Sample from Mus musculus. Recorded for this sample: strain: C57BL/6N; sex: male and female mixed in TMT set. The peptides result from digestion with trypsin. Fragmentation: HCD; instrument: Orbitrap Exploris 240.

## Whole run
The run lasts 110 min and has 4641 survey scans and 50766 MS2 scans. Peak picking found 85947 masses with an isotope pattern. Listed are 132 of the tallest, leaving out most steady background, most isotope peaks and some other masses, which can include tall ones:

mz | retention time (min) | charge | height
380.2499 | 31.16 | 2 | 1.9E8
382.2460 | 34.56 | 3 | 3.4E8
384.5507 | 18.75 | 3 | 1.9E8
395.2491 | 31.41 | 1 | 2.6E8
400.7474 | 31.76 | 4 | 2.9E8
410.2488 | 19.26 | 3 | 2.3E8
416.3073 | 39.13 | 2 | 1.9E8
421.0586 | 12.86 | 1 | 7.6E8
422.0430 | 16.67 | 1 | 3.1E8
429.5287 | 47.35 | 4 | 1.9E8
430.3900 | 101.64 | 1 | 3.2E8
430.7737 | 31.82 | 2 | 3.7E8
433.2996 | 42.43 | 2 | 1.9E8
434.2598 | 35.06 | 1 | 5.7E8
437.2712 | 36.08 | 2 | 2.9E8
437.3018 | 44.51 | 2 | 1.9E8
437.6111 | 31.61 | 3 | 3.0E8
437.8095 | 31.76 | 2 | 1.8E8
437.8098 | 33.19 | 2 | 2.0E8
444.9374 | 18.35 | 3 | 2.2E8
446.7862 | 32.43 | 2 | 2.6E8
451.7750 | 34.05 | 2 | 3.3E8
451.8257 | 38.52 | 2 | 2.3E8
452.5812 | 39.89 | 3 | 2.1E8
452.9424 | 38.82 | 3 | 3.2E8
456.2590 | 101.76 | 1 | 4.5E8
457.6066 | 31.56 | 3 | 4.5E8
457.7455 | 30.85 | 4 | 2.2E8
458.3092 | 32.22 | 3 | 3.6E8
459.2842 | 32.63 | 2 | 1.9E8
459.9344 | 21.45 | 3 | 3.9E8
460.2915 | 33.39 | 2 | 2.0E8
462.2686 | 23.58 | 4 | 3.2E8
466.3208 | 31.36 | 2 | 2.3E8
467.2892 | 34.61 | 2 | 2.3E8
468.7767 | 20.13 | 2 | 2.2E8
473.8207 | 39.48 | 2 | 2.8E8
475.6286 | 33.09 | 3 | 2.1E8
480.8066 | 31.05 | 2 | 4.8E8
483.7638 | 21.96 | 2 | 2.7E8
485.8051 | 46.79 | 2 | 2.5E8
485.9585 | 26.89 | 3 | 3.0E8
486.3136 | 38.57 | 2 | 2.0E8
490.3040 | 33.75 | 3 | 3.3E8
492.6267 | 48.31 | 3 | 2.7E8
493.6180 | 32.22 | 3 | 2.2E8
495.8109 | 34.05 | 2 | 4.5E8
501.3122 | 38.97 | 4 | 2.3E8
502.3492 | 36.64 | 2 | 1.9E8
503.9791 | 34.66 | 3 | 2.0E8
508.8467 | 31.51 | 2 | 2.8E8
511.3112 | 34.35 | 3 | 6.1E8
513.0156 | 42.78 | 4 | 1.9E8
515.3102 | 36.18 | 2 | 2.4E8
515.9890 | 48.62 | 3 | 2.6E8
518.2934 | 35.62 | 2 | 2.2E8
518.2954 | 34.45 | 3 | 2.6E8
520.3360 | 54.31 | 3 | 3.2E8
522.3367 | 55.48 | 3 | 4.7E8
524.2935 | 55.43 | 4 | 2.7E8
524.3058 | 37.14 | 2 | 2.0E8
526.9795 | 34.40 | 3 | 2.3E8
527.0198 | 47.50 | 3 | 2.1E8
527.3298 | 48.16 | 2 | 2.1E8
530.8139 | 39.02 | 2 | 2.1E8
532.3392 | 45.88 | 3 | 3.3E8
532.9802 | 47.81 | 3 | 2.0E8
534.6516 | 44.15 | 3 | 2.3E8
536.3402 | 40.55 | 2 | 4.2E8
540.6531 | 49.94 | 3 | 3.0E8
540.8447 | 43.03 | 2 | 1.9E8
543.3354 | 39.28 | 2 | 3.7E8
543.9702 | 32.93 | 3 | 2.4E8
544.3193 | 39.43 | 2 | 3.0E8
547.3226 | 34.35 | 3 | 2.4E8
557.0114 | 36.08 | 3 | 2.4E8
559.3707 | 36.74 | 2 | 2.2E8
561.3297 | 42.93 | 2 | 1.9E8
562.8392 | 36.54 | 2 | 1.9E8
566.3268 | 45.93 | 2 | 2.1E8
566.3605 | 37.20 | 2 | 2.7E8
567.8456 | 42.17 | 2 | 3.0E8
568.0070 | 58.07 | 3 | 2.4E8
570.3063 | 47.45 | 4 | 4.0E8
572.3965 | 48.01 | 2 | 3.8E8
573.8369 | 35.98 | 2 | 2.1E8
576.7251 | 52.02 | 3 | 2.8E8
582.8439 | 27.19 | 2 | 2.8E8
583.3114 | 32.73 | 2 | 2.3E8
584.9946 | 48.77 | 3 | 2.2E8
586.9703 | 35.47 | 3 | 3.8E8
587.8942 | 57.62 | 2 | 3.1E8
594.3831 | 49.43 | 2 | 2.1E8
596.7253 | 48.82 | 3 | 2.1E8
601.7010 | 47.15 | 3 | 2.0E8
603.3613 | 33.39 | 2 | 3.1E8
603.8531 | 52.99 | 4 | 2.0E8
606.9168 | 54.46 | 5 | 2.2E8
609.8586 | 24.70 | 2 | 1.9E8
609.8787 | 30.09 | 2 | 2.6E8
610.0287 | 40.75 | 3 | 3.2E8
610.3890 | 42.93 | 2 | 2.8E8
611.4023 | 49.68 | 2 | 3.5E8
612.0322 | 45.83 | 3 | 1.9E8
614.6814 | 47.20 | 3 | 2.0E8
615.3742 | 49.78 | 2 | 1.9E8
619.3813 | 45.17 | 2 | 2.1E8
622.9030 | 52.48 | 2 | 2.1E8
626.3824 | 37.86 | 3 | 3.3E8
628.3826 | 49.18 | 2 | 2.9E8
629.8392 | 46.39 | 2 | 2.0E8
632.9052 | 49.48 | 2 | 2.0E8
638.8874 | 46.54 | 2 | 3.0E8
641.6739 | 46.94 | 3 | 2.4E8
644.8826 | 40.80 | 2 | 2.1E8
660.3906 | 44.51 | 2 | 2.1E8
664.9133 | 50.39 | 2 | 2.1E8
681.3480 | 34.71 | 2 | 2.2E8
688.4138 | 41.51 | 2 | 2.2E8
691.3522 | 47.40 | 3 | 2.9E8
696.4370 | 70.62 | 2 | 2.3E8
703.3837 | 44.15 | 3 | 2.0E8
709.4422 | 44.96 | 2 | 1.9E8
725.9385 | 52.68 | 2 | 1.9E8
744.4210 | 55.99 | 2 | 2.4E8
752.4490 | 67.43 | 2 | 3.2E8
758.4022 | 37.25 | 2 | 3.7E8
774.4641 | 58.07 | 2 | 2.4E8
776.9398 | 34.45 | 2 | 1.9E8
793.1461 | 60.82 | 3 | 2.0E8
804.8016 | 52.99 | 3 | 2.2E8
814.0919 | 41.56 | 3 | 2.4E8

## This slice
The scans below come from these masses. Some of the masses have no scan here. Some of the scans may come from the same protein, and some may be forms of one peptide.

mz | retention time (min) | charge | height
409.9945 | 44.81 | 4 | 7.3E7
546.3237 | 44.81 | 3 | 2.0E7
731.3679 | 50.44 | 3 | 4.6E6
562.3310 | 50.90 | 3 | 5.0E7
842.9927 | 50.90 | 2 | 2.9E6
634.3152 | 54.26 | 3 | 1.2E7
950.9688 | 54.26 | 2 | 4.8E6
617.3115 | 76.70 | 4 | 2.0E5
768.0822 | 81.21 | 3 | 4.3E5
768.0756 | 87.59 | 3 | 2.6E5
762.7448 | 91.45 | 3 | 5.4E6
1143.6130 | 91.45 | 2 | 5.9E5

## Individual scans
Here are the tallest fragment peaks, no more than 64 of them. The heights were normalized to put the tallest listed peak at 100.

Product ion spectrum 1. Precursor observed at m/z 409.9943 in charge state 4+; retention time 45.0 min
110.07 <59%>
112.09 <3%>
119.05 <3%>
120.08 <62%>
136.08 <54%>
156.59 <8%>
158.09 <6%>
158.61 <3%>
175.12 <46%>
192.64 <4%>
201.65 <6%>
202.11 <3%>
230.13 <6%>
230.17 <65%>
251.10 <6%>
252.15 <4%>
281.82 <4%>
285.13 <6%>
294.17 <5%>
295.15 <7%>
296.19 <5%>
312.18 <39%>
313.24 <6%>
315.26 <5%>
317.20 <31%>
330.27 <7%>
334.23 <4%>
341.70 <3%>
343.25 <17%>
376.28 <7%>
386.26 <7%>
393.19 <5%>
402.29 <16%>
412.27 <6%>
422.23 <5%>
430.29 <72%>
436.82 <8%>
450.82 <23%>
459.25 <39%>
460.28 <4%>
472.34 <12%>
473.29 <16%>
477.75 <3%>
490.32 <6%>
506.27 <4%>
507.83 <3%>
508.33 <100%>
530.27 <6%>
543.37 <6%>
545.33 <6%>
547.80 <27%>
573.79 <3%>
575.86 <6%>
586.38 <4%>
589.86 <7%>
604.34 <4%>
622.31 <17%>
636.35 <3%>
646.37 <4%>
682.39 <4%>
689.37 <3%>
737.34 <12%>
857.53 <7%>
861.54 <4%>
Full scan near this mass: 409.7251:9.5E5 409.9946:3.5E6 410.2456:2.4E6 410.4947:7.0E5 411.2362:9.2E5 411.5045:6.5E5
Annotated peaks:
ion	m/z
y1+ +R	175.12
y2+ +H	312.18
y2++	156.59
y3+ +F	459.25
y3++	230.13
y4+ +Y	622.31
y5+ +D	737.34
y6++ +K(+229.16)	547.80
y7++ +I	604.34
b1+ +(+229.16)-S	317.20
b2+ +I	430.29
b3+ +I	543.37
b4++ +K(+229.16)	450.82
b5++ +D	508.33
b6++ +Y	589.86
y1-NH3+	158.09
y2-H2O+	294.17
y2-NH3+	295.15
b2-H2O+	412.27
a2+	402.29
int. FH	285.13
int. K(+229.16)D	473.29
int. IK(+229.16)D	586.38
int. K(+229.16)DY	636.35
imm H	110.07
imm R-NH3	112.09
imm F	120.08
imm Y	136.08
tag ion	230.17
Assignment: (+229.16)-SIIK(+229.16)DYFHR - 99%
Source protein: Glycine amidinotransferase, mitochondrial (Gatm, Q9D964)

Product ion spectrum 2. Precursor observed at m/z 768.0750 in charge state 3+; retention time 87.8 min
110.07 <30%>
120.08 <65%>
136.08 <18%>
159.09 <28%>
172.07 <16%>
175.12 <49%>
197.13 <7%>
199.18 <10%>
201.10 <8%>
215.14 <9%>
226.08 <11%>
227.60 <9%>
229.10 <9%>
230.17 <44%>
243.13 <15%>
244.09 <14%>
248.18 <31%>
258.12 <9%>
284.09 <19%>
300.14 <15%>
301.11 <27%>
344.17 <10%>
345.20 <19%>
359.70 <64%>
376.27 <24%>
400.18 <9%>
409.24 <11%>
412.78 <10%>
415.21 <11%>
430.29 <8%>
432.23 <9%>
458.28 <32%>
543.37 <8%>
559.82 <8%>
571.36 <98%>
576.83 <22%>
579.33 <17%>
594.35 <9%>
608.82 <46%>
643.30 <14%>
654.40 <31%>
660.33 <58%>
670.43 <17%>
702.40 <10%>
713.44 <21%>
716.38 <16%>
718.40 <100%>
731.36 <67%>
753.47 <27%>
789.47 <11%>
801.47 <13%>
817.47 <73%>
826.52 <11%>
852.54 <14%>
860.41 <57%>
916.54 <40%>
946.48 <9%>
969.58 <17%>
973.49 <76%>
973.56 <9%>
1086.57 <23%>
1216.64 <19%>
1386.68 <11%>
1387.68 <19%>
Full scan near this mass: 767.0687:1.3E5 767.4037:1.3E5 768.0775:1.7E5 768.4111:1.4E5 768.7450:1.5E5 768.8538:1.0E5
Annotated peaks:
ion	m/z
y1+ +R	175.12
y3+ +AW	432.23
y5+ +PM	660.33
y6+ +A	731.36
y7+ +E	860.41
y8+ +I	973.49
y9+ +I	1086.57
y12+ +GNE	1386.68
b1+ +(+229.16)-D	345.20
b2+ +I	458.28
b3+ +L	571.36
b4+ +M(+15.99)	718.40
b5+ +V	817.47
b6+ +V	916.54
b7+ +G	973.56
b9+ +NE	1216.64
y2-NH3+	344.17
y3-NH3+	415.21
y5-NH3+	643.30
b4-CH4SO+	654.40
b5-CH4SO+	753.47
b6-CH4SO+	852.54
a2+	430.29
a3+	543.37
a5+	789.47
int. GN	172.07
int. PM-CO	201.10
int. EI-CO	215.14
int. NE-H2O	226.08
int. PM	229.10
int. EI	243.13
int. NE	244.09
int. AW	258.12
int. APM	300.14
int. GNE	301.11
int. VGNE	400.18
imm W	159.09
tag ion	230.17
Assignment: (+229.16)-DILM(+15.99)VVGNEIIEAPMAWR - 99%
Source protein: Glycine amidinotransferase, mitochondrial (Gatm, Q9D964)

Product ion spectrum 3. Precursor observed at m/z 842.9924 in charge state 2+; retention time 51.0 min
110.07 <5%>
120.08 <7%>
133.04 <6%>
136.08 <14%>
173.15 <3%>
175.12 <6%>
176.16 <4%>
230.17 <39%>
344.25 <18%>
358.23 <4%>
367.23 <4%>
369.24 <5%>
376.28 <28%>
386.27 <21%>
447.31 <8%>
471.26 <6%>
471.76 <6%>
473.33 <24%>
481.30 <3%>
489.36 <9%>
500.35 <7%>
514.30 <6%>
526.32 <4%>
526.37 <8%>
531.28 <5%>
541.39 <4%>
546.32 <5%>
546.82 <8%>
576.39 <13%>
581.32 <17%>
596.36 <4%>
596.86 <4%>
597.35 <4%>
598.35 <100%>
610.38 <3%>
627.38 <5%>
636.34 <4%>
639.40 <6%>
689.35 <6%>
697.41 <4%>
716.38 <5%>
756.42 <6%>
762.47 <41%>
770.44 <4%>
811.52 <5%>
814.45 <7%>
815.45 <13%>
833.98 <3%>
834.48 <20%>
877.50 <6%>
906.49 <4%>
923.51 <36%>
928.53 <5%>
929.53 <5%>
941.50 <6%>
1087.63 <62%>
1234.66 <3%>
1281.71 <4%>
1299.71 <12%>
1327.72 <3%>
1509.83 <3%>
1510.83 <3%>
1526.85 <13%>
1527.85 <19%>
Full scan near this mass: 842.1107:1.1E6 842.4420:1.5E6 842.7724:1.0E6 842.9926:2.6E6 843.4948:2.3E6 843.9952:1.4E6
Annotated peaks:
ion	m/z
y1+ +K(+229.16)	376.28
y2+ +L	489.36
y3+ +S	576.39
y4+ +W	762.47
y5+ +D	877.50
y7+ +PI	1087.63
y9+ +PD	1299.71
b1+ +(+229.16)-R	386.27
b3+ +PD	598.35
b6+ +PID	923.51
y9-H2O+	1281.71
b3-NH3+	581.32
b6-NH3+	906.49
precursor-H2O++	833.98
precursor-NH3++	834.48
tag ion	230.17
Assignment: (+229.16)-RPDPIDWSLK(+229.16) - 99%
Source protein: Glycine amidinotransferase, mitochondrial (Gatm, Q9D964)

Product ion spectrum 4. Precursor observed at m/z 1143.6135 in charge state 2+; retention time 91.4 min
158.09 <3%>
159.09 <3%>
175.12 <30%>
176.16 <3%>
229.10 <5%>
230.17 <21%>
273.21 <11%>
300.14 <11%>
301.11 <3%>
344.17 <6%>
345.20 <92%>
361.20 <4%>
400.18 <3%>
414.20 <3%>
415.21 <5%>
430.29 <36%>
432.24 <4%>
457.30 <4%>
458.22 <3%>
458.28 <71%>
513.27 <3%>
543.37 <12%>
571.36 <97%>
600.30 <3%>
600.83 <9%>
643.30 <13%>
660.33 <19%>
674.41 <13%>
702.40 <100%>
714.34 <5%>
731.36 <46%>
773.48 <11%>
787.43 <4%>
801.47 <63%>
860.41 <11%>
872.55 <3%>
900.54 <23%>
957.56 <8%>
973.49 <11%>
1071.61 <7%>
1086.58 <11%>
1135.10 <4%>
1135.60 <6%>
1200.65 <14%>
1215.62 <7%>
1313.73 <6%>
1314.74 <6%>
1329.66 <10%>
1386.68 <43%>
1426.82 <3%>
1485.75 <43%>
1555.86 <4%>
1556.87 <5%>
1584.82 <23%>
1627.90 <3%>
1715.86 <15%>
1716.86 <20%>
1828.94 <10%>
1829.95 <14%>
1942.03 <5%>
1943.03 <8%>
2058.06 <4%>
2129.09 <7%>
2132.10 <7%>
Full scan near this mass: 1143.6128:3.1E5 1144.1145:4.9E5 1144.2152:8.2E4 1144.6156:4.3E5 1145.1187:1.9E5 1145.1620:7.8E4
Relative to scan 2, the neutral mass is about 15.99 Da lighter. Shared peaks include scan 2's y1+, y3+, y5+, y6+, y7+, y8+, y9+ and y12+. Shifted by that mass: scan 2's b4+ to 702.40, b5+ to 801.47, b6+ to 900.54, b7+ to 957.56, b9+ to 1200.65.
Annotated peaks:
ion	m/z
y1+ +R	175.12
y2+ +W	361.20
y3+ +A	432.24
y5+ +PM	660.33
y6+ +A	731.36
y7+ +E	860.41
y8+ +I	973.49
y9+ +I	1086.58
y10+ +E	1215.62
y11+ +N	1329.66
y12+ +G	1386.68
y13+ +V	1485.75
y14+ +V	1584.82
y15+ +M	1715.86
y16+ +L	1828.94
y17+ +I	1942.03
b1+ +(+229.16)-D	345.20
b2+ +I	458.28
b3+ +L	571.36
b4+ +M	702.40
b5+ +V	801.47
b6+ +V	900.54
b7+ +G	957.56
b8+ +N	1071.61
b9+ +E	1200.65
b10+ +I	1313.73
b11+ +I	1426.82
b12+ +E	1555.86
y1-NH3+	158.09
y2-NH3+	344.17
y3-NH3+	415.21
y5-NH3+	643.30
y6-NH3+	714.34
a2+	430.29
a3+	543.37
a4+	674.41
a5+	773.48
a6+	872.55
precursor-NH3++	1135.10
int. PM	229.10
int. APM	300.14
int. GNE	301.11
int. VGNE	400.18
int. GNEI	414.20
imm W	159.09
tag ion	230.17
precursor-NH3++ isotope	1135.60
b10+ isotope	1314.74
b12+ isotope	1556.87
y15+ isotope	1716.86
y16+ isotope	1829.95
y17+ isotope	1943.03
Assignment: (+229.16)-DILMVVGNEIIEAPMAWR - 99%
Source protein: Glycine amidinotransferase, mitochondrial (Gatm, Q9D964)

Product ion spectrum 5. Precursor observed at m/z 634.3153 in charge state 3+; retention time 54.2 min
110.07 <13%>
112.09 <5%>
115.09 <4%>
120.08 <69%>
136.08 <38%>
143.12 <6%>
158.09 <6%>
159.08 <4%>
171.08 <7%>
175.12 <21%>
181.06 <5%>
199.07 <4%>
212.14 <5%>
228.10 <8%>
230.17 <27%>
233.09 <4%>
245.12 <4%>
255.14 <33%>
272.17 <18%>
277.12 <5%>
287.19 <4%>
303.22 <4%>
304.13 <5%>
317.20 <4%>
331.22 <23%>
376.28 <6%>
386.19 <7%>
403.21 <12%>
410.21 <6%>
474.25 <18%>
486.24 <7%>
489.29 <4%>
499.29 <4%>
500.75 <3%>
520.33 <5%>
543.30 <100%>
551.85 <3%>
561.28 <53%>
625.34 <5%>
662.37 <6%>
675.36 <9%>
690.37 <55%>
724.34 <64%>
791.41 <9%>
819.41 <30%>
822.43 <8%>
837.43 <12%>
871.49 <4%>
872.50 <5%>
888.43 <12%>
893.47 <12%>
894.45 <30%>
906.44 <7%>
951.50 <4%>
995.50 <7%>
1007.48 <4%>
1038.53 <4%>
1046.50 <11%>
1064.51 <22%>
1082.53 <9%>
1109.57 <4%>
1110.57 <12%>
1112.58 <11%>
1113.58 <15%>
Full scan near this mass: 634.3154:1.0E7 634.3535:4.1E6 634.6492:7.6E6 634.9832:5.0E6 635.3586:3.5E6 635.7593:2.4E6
Annotated peaks:
ion	m/z
y1+ +R	175.12
y2+ +P	272.17
y3+ +M	403.21
y4+ +A	474.25
y5+ +S	561.28
y6+ +Y	724.34
y7+ +L	837.43
y8+ +G	894.45
y9+ +T	995.50
y10+ +S	1082.53
b1+ +(+229.16)-T	331.22
b3+ +PD	543.30
b4+ +F	690.37
b5+ +E	819.41
b6+ +S	906.44
b7+ +T	1007.48
b8+ +G	1064.51
y1-NH3+	158.09
y2-NH3+	255.14
y3-NH3+	386.19
b6-H2O+	888.43
b8-H2O+	1046.50
a1+	303.22
a4+	662.37
a5+	791.41
int. TG	159.08
int. FE	277.12
imm R-NH3	112.09
imm F	120.08
imm Y	136.08
tag ion	230.17
Assignment: (+229.16)-TPDFESTGLYSAMPR - 99%
Source protein: Glycine amidinotransferase, mitochondrial (Gatm, Q9D964)

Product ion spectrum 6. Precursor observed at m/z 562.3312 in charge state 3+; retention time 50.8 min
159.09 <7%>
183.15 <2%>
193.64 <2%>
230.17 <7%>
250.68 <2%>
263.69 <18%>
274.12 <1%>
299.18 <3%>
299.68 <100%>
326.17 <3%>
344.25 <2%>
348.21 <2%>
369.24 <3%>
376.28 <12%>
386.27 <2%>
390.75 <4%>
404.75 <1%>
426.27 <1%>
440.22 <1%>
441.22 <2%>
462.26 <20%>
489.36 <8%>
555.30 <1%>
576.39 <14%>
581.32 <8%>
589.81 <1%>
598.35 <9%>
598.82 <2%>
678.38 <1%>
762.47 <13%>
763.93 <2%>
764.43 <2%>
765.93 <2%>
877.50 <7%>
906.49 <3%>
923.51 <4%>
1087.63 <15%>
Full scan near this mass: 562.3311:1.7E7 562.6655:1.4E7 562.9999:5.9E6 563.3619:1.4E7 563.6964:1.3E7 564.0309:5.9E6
The same neutral mass as scan 3, in a different charge state and at about the same time. Recurring here: scan 3's b3+, b6+, y1+, y2+, y3+, y4+, y5+ and y7+.
Annotated peaks:
ion	m/z
y1+ +K(+229.16)	376.28
y2+ +L	489.36
y3+ +S	576.39
y4+ +W	762.47
y5+ +D	877.50
y7+ +PI	1087.63
b1+ +(+229.16)-R	386.27
b1++	193.64
b3+ +PD	598.35
b3++	299.68
b4++ +P	348.21
b5++ +I	404.75
b6+ +D	923.51
b6++	462.26
b7++ +W	555.30
b8++ +S	598.82
b3-NH3+	581.32
b4-NH3+	678.38
b6-NH3+	906.49
b8-H2O++	589.81
int. WS	274.12
int. DPI	326.17
imm W	159.09
tag ion	230.17
Assignment: (+229.16)-RPDPIDWSLK(+229.16) - 99%
Source protein: Glycine amidinotransferase, mitochondrial (Gatm, Q9D964)

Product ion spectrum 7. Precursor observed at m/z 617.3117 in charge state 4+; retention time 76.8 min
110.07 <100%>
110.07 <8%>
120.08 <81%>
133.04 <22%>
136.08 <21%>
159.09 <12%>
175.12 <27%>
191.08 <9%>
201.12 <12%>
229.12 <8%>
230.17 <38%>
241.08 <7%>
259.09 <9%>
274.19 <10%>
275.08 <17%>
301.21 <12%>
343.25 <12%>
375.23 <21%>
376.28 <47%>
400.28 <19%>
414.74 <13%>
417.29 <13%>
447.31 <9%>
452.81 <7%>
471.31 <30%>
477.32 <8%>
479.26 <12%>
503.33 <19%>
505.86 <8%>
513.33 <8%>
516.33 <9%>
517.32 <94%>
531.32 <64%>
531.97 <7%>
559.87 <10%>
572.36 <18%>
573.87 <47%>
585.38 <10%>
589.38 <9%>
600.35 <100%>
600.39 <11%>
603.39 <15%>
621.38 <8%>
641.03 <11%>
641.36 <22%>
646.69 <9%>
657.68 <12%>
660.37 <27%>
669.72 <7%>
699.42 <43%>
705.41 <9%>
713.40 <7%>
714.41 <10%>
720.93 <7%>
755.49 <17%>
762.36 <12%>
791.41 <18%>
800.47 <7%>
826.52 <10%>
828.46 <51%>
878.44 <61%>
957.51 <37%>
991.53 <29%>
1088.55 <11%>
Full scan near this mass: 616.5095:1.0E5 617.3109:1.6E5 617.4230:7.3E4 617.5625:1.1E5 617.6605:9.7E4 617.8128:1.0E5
Annotated peaks:
ion	m/z
y1+ +R	175.12
y2+ +V	274.19
y3+ +T	375.23
y5+ +GV	531.32
y6+ +E	660.37
y7+ +M	791.41
y8+ +S	878.44
y9+ +L	991.53
b1+ +(+229.16)-A	301.21
b2+ +V	400.28
b3+ +A	471.31
b4+ +E	600.35
b5+ +V	699.42
b6+ +E	828.46
b7+ +E	957.51
b8+ +M	1088.55
a4+	572.36
a6+	800.47
imm C(cam)	133.04
tag ion	230.17
Assignment: (+229.16)-AVAEVEEMC(+57.02)NILSMEGVTVR - 99%
Source protein: Glycine amidinotransferase, mitochondrial (Gatm, Q9D964)

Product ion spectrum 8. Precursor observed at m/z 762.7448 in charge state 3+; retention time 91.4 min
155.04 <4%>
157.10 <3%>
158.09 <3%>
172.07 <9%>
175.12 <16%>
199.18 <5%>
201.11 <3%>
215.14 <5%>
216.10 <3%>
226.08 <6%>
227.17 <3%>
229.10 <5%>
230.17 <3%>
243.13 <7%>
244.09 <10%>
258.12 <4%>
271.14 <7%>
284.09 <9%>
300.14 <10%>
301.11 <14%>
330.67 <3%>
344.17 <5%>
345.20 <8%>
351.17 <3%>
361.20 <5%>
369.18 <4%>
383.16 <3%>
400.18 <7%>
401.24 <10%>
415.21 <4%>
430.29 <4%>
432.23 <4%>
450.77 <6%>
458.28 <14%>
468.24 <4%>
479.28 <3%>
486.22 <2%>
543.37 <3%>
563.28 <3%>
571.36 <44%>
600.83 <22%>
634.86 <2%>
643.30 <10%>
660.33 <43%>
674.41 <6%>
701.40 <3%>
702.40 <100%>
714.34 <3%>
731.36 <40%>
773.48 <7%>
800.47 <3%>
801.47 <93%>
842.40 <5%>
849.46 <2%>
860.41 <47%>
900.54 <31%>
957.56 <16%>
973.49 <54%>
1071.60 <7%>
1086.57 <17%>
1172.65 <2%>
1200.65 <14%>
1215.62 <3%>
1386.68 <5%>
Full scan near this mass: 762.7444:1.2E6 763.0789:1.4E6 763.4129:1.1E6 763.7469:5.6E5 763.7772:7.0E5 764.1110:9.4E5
The same neutral mass as scan 4, in a different charge state and at about the same time. Recurring here: that scan's y3+, y5+, y6+, y7+, y8+, y9+, y10+ and y12+.
Annotated peaks:
ion	m/z
y1+ +R	175.12
y2+ +W	361.20
y3+ +A	432.23
y4+ +M	563.28
y5+ +P	660.33
y5++	330.67
y6+ +A	731.36
y7+ +E	860.41
y8+ +I	973.49
y9+ +I	1086.57
y10+ +E	1215.62
y12+ +GN	1386.68
b1+ +(+229.16)-D	345.20
b2+ +I	458.28
b3+ +L	571.36
b4+ +M	702.40
b5+ +V	801.47
b6+ +V	900.54
b7+ +G	957.56
b8+ +N	1071.60
b9+ +E	1200.65
y1-NH3+	158.09
y2-NH3+	344.17
y3-NH3+	415.21
y5-NH3+	643.30
y6-NH3+	714.34
y7-H2O+	842.40
a2+	430.29
a3+	543.37
a4+	674.41
a5+	773.48
a9+	1172.65
int. VG	157.10
int. GN	172.07
int. IL-CO	199.18
int. PM-CO	201.11
int. EI-CO	215.14
int. NE-CO	216.10
int. NE-H2O	226.08
int. IL	227.17
int. PM	229.10
int. EI	243.13
int. NE	244.09
int. AW	258.12
int. VGN	271.14
int. APM	300.14
int. GNE	301.11
int. VGNE	400.18
int. PMAW	486.22
tag ion	230.17
Assignment: (+229.16)-DILMVVGNEIIEAPMAWR - 99%
Source protein: Glycine amidinotransferase, mitochondrial (Gatm, Q9D964)

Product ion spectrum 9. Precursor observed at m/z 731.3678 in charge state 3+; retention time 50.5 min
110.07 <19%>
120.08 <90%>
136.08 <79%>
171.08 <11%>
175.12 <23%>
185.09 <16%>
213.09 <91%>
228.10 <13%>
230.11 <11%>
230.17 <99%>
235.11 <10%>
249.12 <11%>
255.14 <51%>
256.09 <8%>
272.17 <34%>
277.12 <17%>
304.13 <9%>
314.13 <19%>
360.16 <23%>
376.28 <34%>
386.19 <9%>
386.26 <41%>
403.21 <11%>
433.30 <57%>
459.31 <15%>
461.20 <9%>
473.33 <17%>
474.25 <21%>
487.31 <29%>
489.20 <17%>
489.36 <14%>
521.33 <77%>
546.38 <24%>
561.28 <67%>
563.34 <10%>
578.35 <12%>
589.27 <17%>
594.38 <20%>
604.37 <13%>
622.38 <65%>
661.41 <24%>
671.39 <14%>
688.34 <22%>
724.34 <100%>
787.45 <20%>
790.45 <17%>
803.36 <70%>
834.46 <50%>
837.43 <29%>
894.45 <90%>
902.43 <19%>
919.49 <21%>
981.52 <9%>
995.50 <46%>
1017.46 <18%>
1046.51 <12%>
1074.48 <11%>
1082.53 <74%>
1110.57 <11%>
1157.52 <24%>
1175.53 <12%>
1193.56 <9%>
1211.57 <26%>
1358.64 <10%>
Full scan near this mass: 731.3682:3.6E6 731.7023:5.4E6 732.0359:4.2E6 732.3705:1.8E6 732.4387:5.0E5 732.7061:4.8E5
Relative to scan 5, the neutral mass is about 291.16 Da heavier. Shared peaks include scan 5's y3+, y4+, y5+, y6+, y7+, y8+, y9+ and y10+. Shifted by that mass: that scan's b1+ to 622.38 (b3+ here), b3+ to 834.46 (b5+ here), b4+ to 981.52 (b6+ here), b5+ to 1110.57 (b7+ here).
Annotated peaks:
ion	m/z
y1+ +R	175.12
y2+ +P	272.17
y3+ +M	403.21
y4+ +A	474.25
y5+ +S	561.28
y6+ +Y	724.34
y7+ +L	837.43
y8+ +G	894.45
y9+ +T	995.50
y10+ +S	1082.53
y11+ +E	1211.57
y12+ +F	1358.64
b2+ +YK(+229.16)	521.33
b3+ +T	622.38
b5+ +PD	834.46
b6+ +F	981.52
b7+ +E	1110.57
y2-NH3+	255.14
y3-NH3+	386.19
y11-H2O+	1193.56
b3-H2O+	604.37
a3+	594.38
int. PD-CO	185.09
int. PD	213.09
int. FE-CO	249.12
int. FE	277.12
int. TPD	314.13
int. PDF	360.16
int. K(+229.16)T	459.31
int. TPDF	461.20
int. PDFE	489.20
int. K(+229.16)TPD	671.39
imm F	120.08
imm Y	136.08
tag ion	230.17
Assignment: YK(+229.16)TPDFESTGLYSAMPR - 99%
Source protein: Glycine amidinotransferase, mitochondrial (Gatm, Q9D964)

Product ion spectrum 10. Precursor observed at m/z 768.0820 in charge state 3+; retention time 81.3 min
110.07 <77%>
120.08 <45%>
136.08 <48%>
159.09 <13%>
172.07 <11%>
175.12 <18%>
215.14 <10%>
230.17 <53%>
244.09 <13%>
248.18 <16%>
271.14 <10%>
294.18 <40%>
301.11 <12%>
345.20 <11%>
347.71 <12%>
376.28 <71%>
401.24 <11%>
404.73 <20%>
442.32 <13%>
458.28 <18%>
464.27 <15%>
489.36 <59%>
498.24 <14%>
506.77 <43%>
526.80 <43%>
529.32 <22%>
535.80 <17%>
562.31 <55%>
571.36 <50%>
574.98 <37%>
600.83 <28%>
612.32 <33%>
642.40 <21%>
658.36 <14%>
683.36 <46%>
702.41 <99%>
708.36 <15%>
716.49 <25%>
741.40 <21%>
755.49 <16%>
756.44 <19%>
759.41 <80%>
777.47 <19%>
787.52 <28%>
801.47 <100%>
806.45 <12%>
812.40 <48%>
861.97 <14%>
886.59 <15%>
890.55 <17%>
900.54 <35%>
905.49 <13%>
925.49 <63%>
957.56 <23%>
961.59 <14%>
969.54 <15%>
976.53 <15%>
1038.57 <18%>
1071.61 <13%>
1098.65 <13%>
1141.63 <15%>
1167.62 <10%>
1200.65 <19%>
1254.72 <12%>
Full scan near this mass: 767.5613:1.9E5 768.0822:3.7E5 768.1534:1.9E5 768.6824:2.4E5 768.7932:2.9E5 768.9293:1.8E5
Same precursor as scan 2, but 7 min earlier. A modification may sit on another residue here, which would move the fragments between the two sites. The peaks in common include that scan's b1+, b2+, b3+ and y1+.
Annotated peaks:
ion	m/z
y1+ +R	175.12
b1+ +(+229.16)-D	345.20
b2+ +I	458.28
b3+ +L	571.36
b4+ +M	702.41
b5+ +V	801.47
b6+ +V	900.54
b7+ +G	957.56
b8+ +N	1071.61
b9+ +E	1200.65
y5-CH4SO+	612.32
y6-CH4SO+	683.36
y7-CH4SO+	812.40
y8-CH4SO+	925.49
y9-CH4SO+	1038.57
y10-CH4SO+	1167.62
int. VGN	271.14
int. GNE	301.11
imm W	159.09
tag ion	230.17
Assignment: (+229.16)-DILMVVGNEIIEAPM(+15.99)AWR - 90%
Source protein: Glycine amidinotransferase, mitochondrial (Gatm, Q9D964)

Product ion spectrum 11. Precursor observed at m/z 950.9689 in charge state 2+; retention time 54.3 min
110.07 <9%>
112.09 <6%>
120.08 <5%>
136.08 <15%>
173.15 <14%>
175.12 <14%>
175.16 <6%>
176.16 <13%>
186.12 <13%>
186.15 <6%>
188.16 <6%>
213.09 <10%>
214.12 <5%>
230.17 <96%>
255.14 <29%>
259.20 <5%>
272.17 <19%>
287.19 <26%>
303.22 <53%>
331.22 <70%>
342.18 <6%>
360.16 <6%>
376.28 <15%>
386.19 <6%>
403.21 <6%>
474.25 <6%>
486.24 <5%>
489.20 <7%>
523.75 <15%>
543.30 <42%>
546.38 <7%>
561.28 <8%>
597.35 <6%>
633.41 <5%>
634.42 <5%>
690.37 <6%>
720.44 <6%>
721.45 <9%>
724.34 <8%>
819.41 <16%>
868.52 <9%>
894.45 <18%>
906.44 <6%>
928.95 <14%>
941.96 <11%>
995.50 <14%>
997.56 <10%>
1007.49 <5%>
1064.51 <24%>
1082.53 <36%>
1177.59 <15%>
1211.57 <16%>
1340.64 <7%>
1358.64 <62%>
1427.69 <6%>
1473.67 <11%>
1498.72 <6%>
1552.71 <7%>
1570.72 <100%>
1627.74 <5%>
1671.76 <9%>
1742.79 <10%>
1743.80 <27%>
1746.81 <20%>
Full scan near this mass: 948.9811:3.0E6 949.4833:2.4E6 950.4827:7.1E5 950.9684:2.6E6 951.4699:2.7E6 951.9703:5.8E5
Same neutral mass as scan 5, in a different charge state and at about the same time. The peaks in common include scan 5's y2+, y3+, y4+, y5+, y6+, y8+, y9+ and y10+.
Annotated peaks:
ion	m/z
y1+ +R	175.12
y2+ +P	272.17
y3+ +M	403.21
y4+ +A	474.25
y5+ +S	561.28
y6+ +Y	724.34
y8+ +GL	894.45
y9+ +T	995.50
y10+ +S	1082.53
y11+ +E	1211.57
y12+ +F	1358.64
y13+ +D	1473.67
y14+ +P	1570.72
b1+ +(+229.16)-T	331.22
b3+ +PD	543.30
b4+ +F	690.37
b5+ +E	819.41
b6+ +S	906.44
b7+ +T	1007.49
b8+ +G	1064.51
b9+ +L	1177.59
b11+ +YS	1427.69
b12+ +A	1498.72
y2-NH3+	255.14
y3-NH3+	386.19
y14-H2O+	1552.71
a1+	303.22
precursor-H2O++	941.96
int. PD	213.09
int. PDF	360.16
int. PDFE	489.20
imm R-NH3	112.09
imm F	120.08
imm Y	136.08
tag ion	230.17
Assignment: (+229.16)-TPDFESTGLYSAMPR - 99%
Source protein: Glycine amidinotransferase, mitochondrial (Gatm, Q9D964)

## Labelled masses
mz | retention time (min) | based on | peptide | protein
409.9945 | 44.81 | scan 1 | (+229.16)-SIIK(+229.16)DYFHR | Gatm
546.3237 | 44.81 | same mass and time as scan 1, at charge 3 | (+229.16)-SIIK(+229.16)DYFHR | Gatm
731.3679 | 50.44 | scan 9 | YK(+229.16)TPDFESTGLYSAMPR | Gatm
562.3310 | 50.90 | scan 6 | (+229.16)-RPDPIDWSLK(+229.16) | Gatm
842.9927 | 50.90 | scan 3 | (+229.16)-RPDPIDWSLK(+229.16) | Gatm
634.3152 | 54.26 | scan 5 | (+229.16)-TPDFESTGLYSAMPR | Gatm
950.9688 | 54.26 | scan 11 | (+229.16)-TPDFESTGLYSAMPR | Gatm
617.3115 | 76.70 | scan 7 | (+229.16)-AVAEVEEMC(+57.02)NILSMEGVTVR | Gatm
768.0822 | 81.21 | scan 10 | (+229.16)-DILMVVGNEIIEAPM(+15.99)AWR | Gatm
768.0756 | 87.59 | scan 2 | (+229.16)-DILM(+15.99)VVGNEIIEAPMAWR | Gatm
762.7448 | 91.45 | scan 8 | (+229.16)-DILMVVGNEIIEAPMAWR | Gatm
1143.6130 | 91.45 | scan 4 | (+229.16)-DILMVVGNEIIEAPMAWR | Gatm

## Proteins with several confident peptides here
- Scans 1, 2, 3, 4, 5, 6, 7, 8, 9, 10 and 11: 6 peptides of Glycine amidinotransferase, mitochondrial (Gatm, Q9D964). These scans cover residues 123-187 and 198-206 of its 423 residues.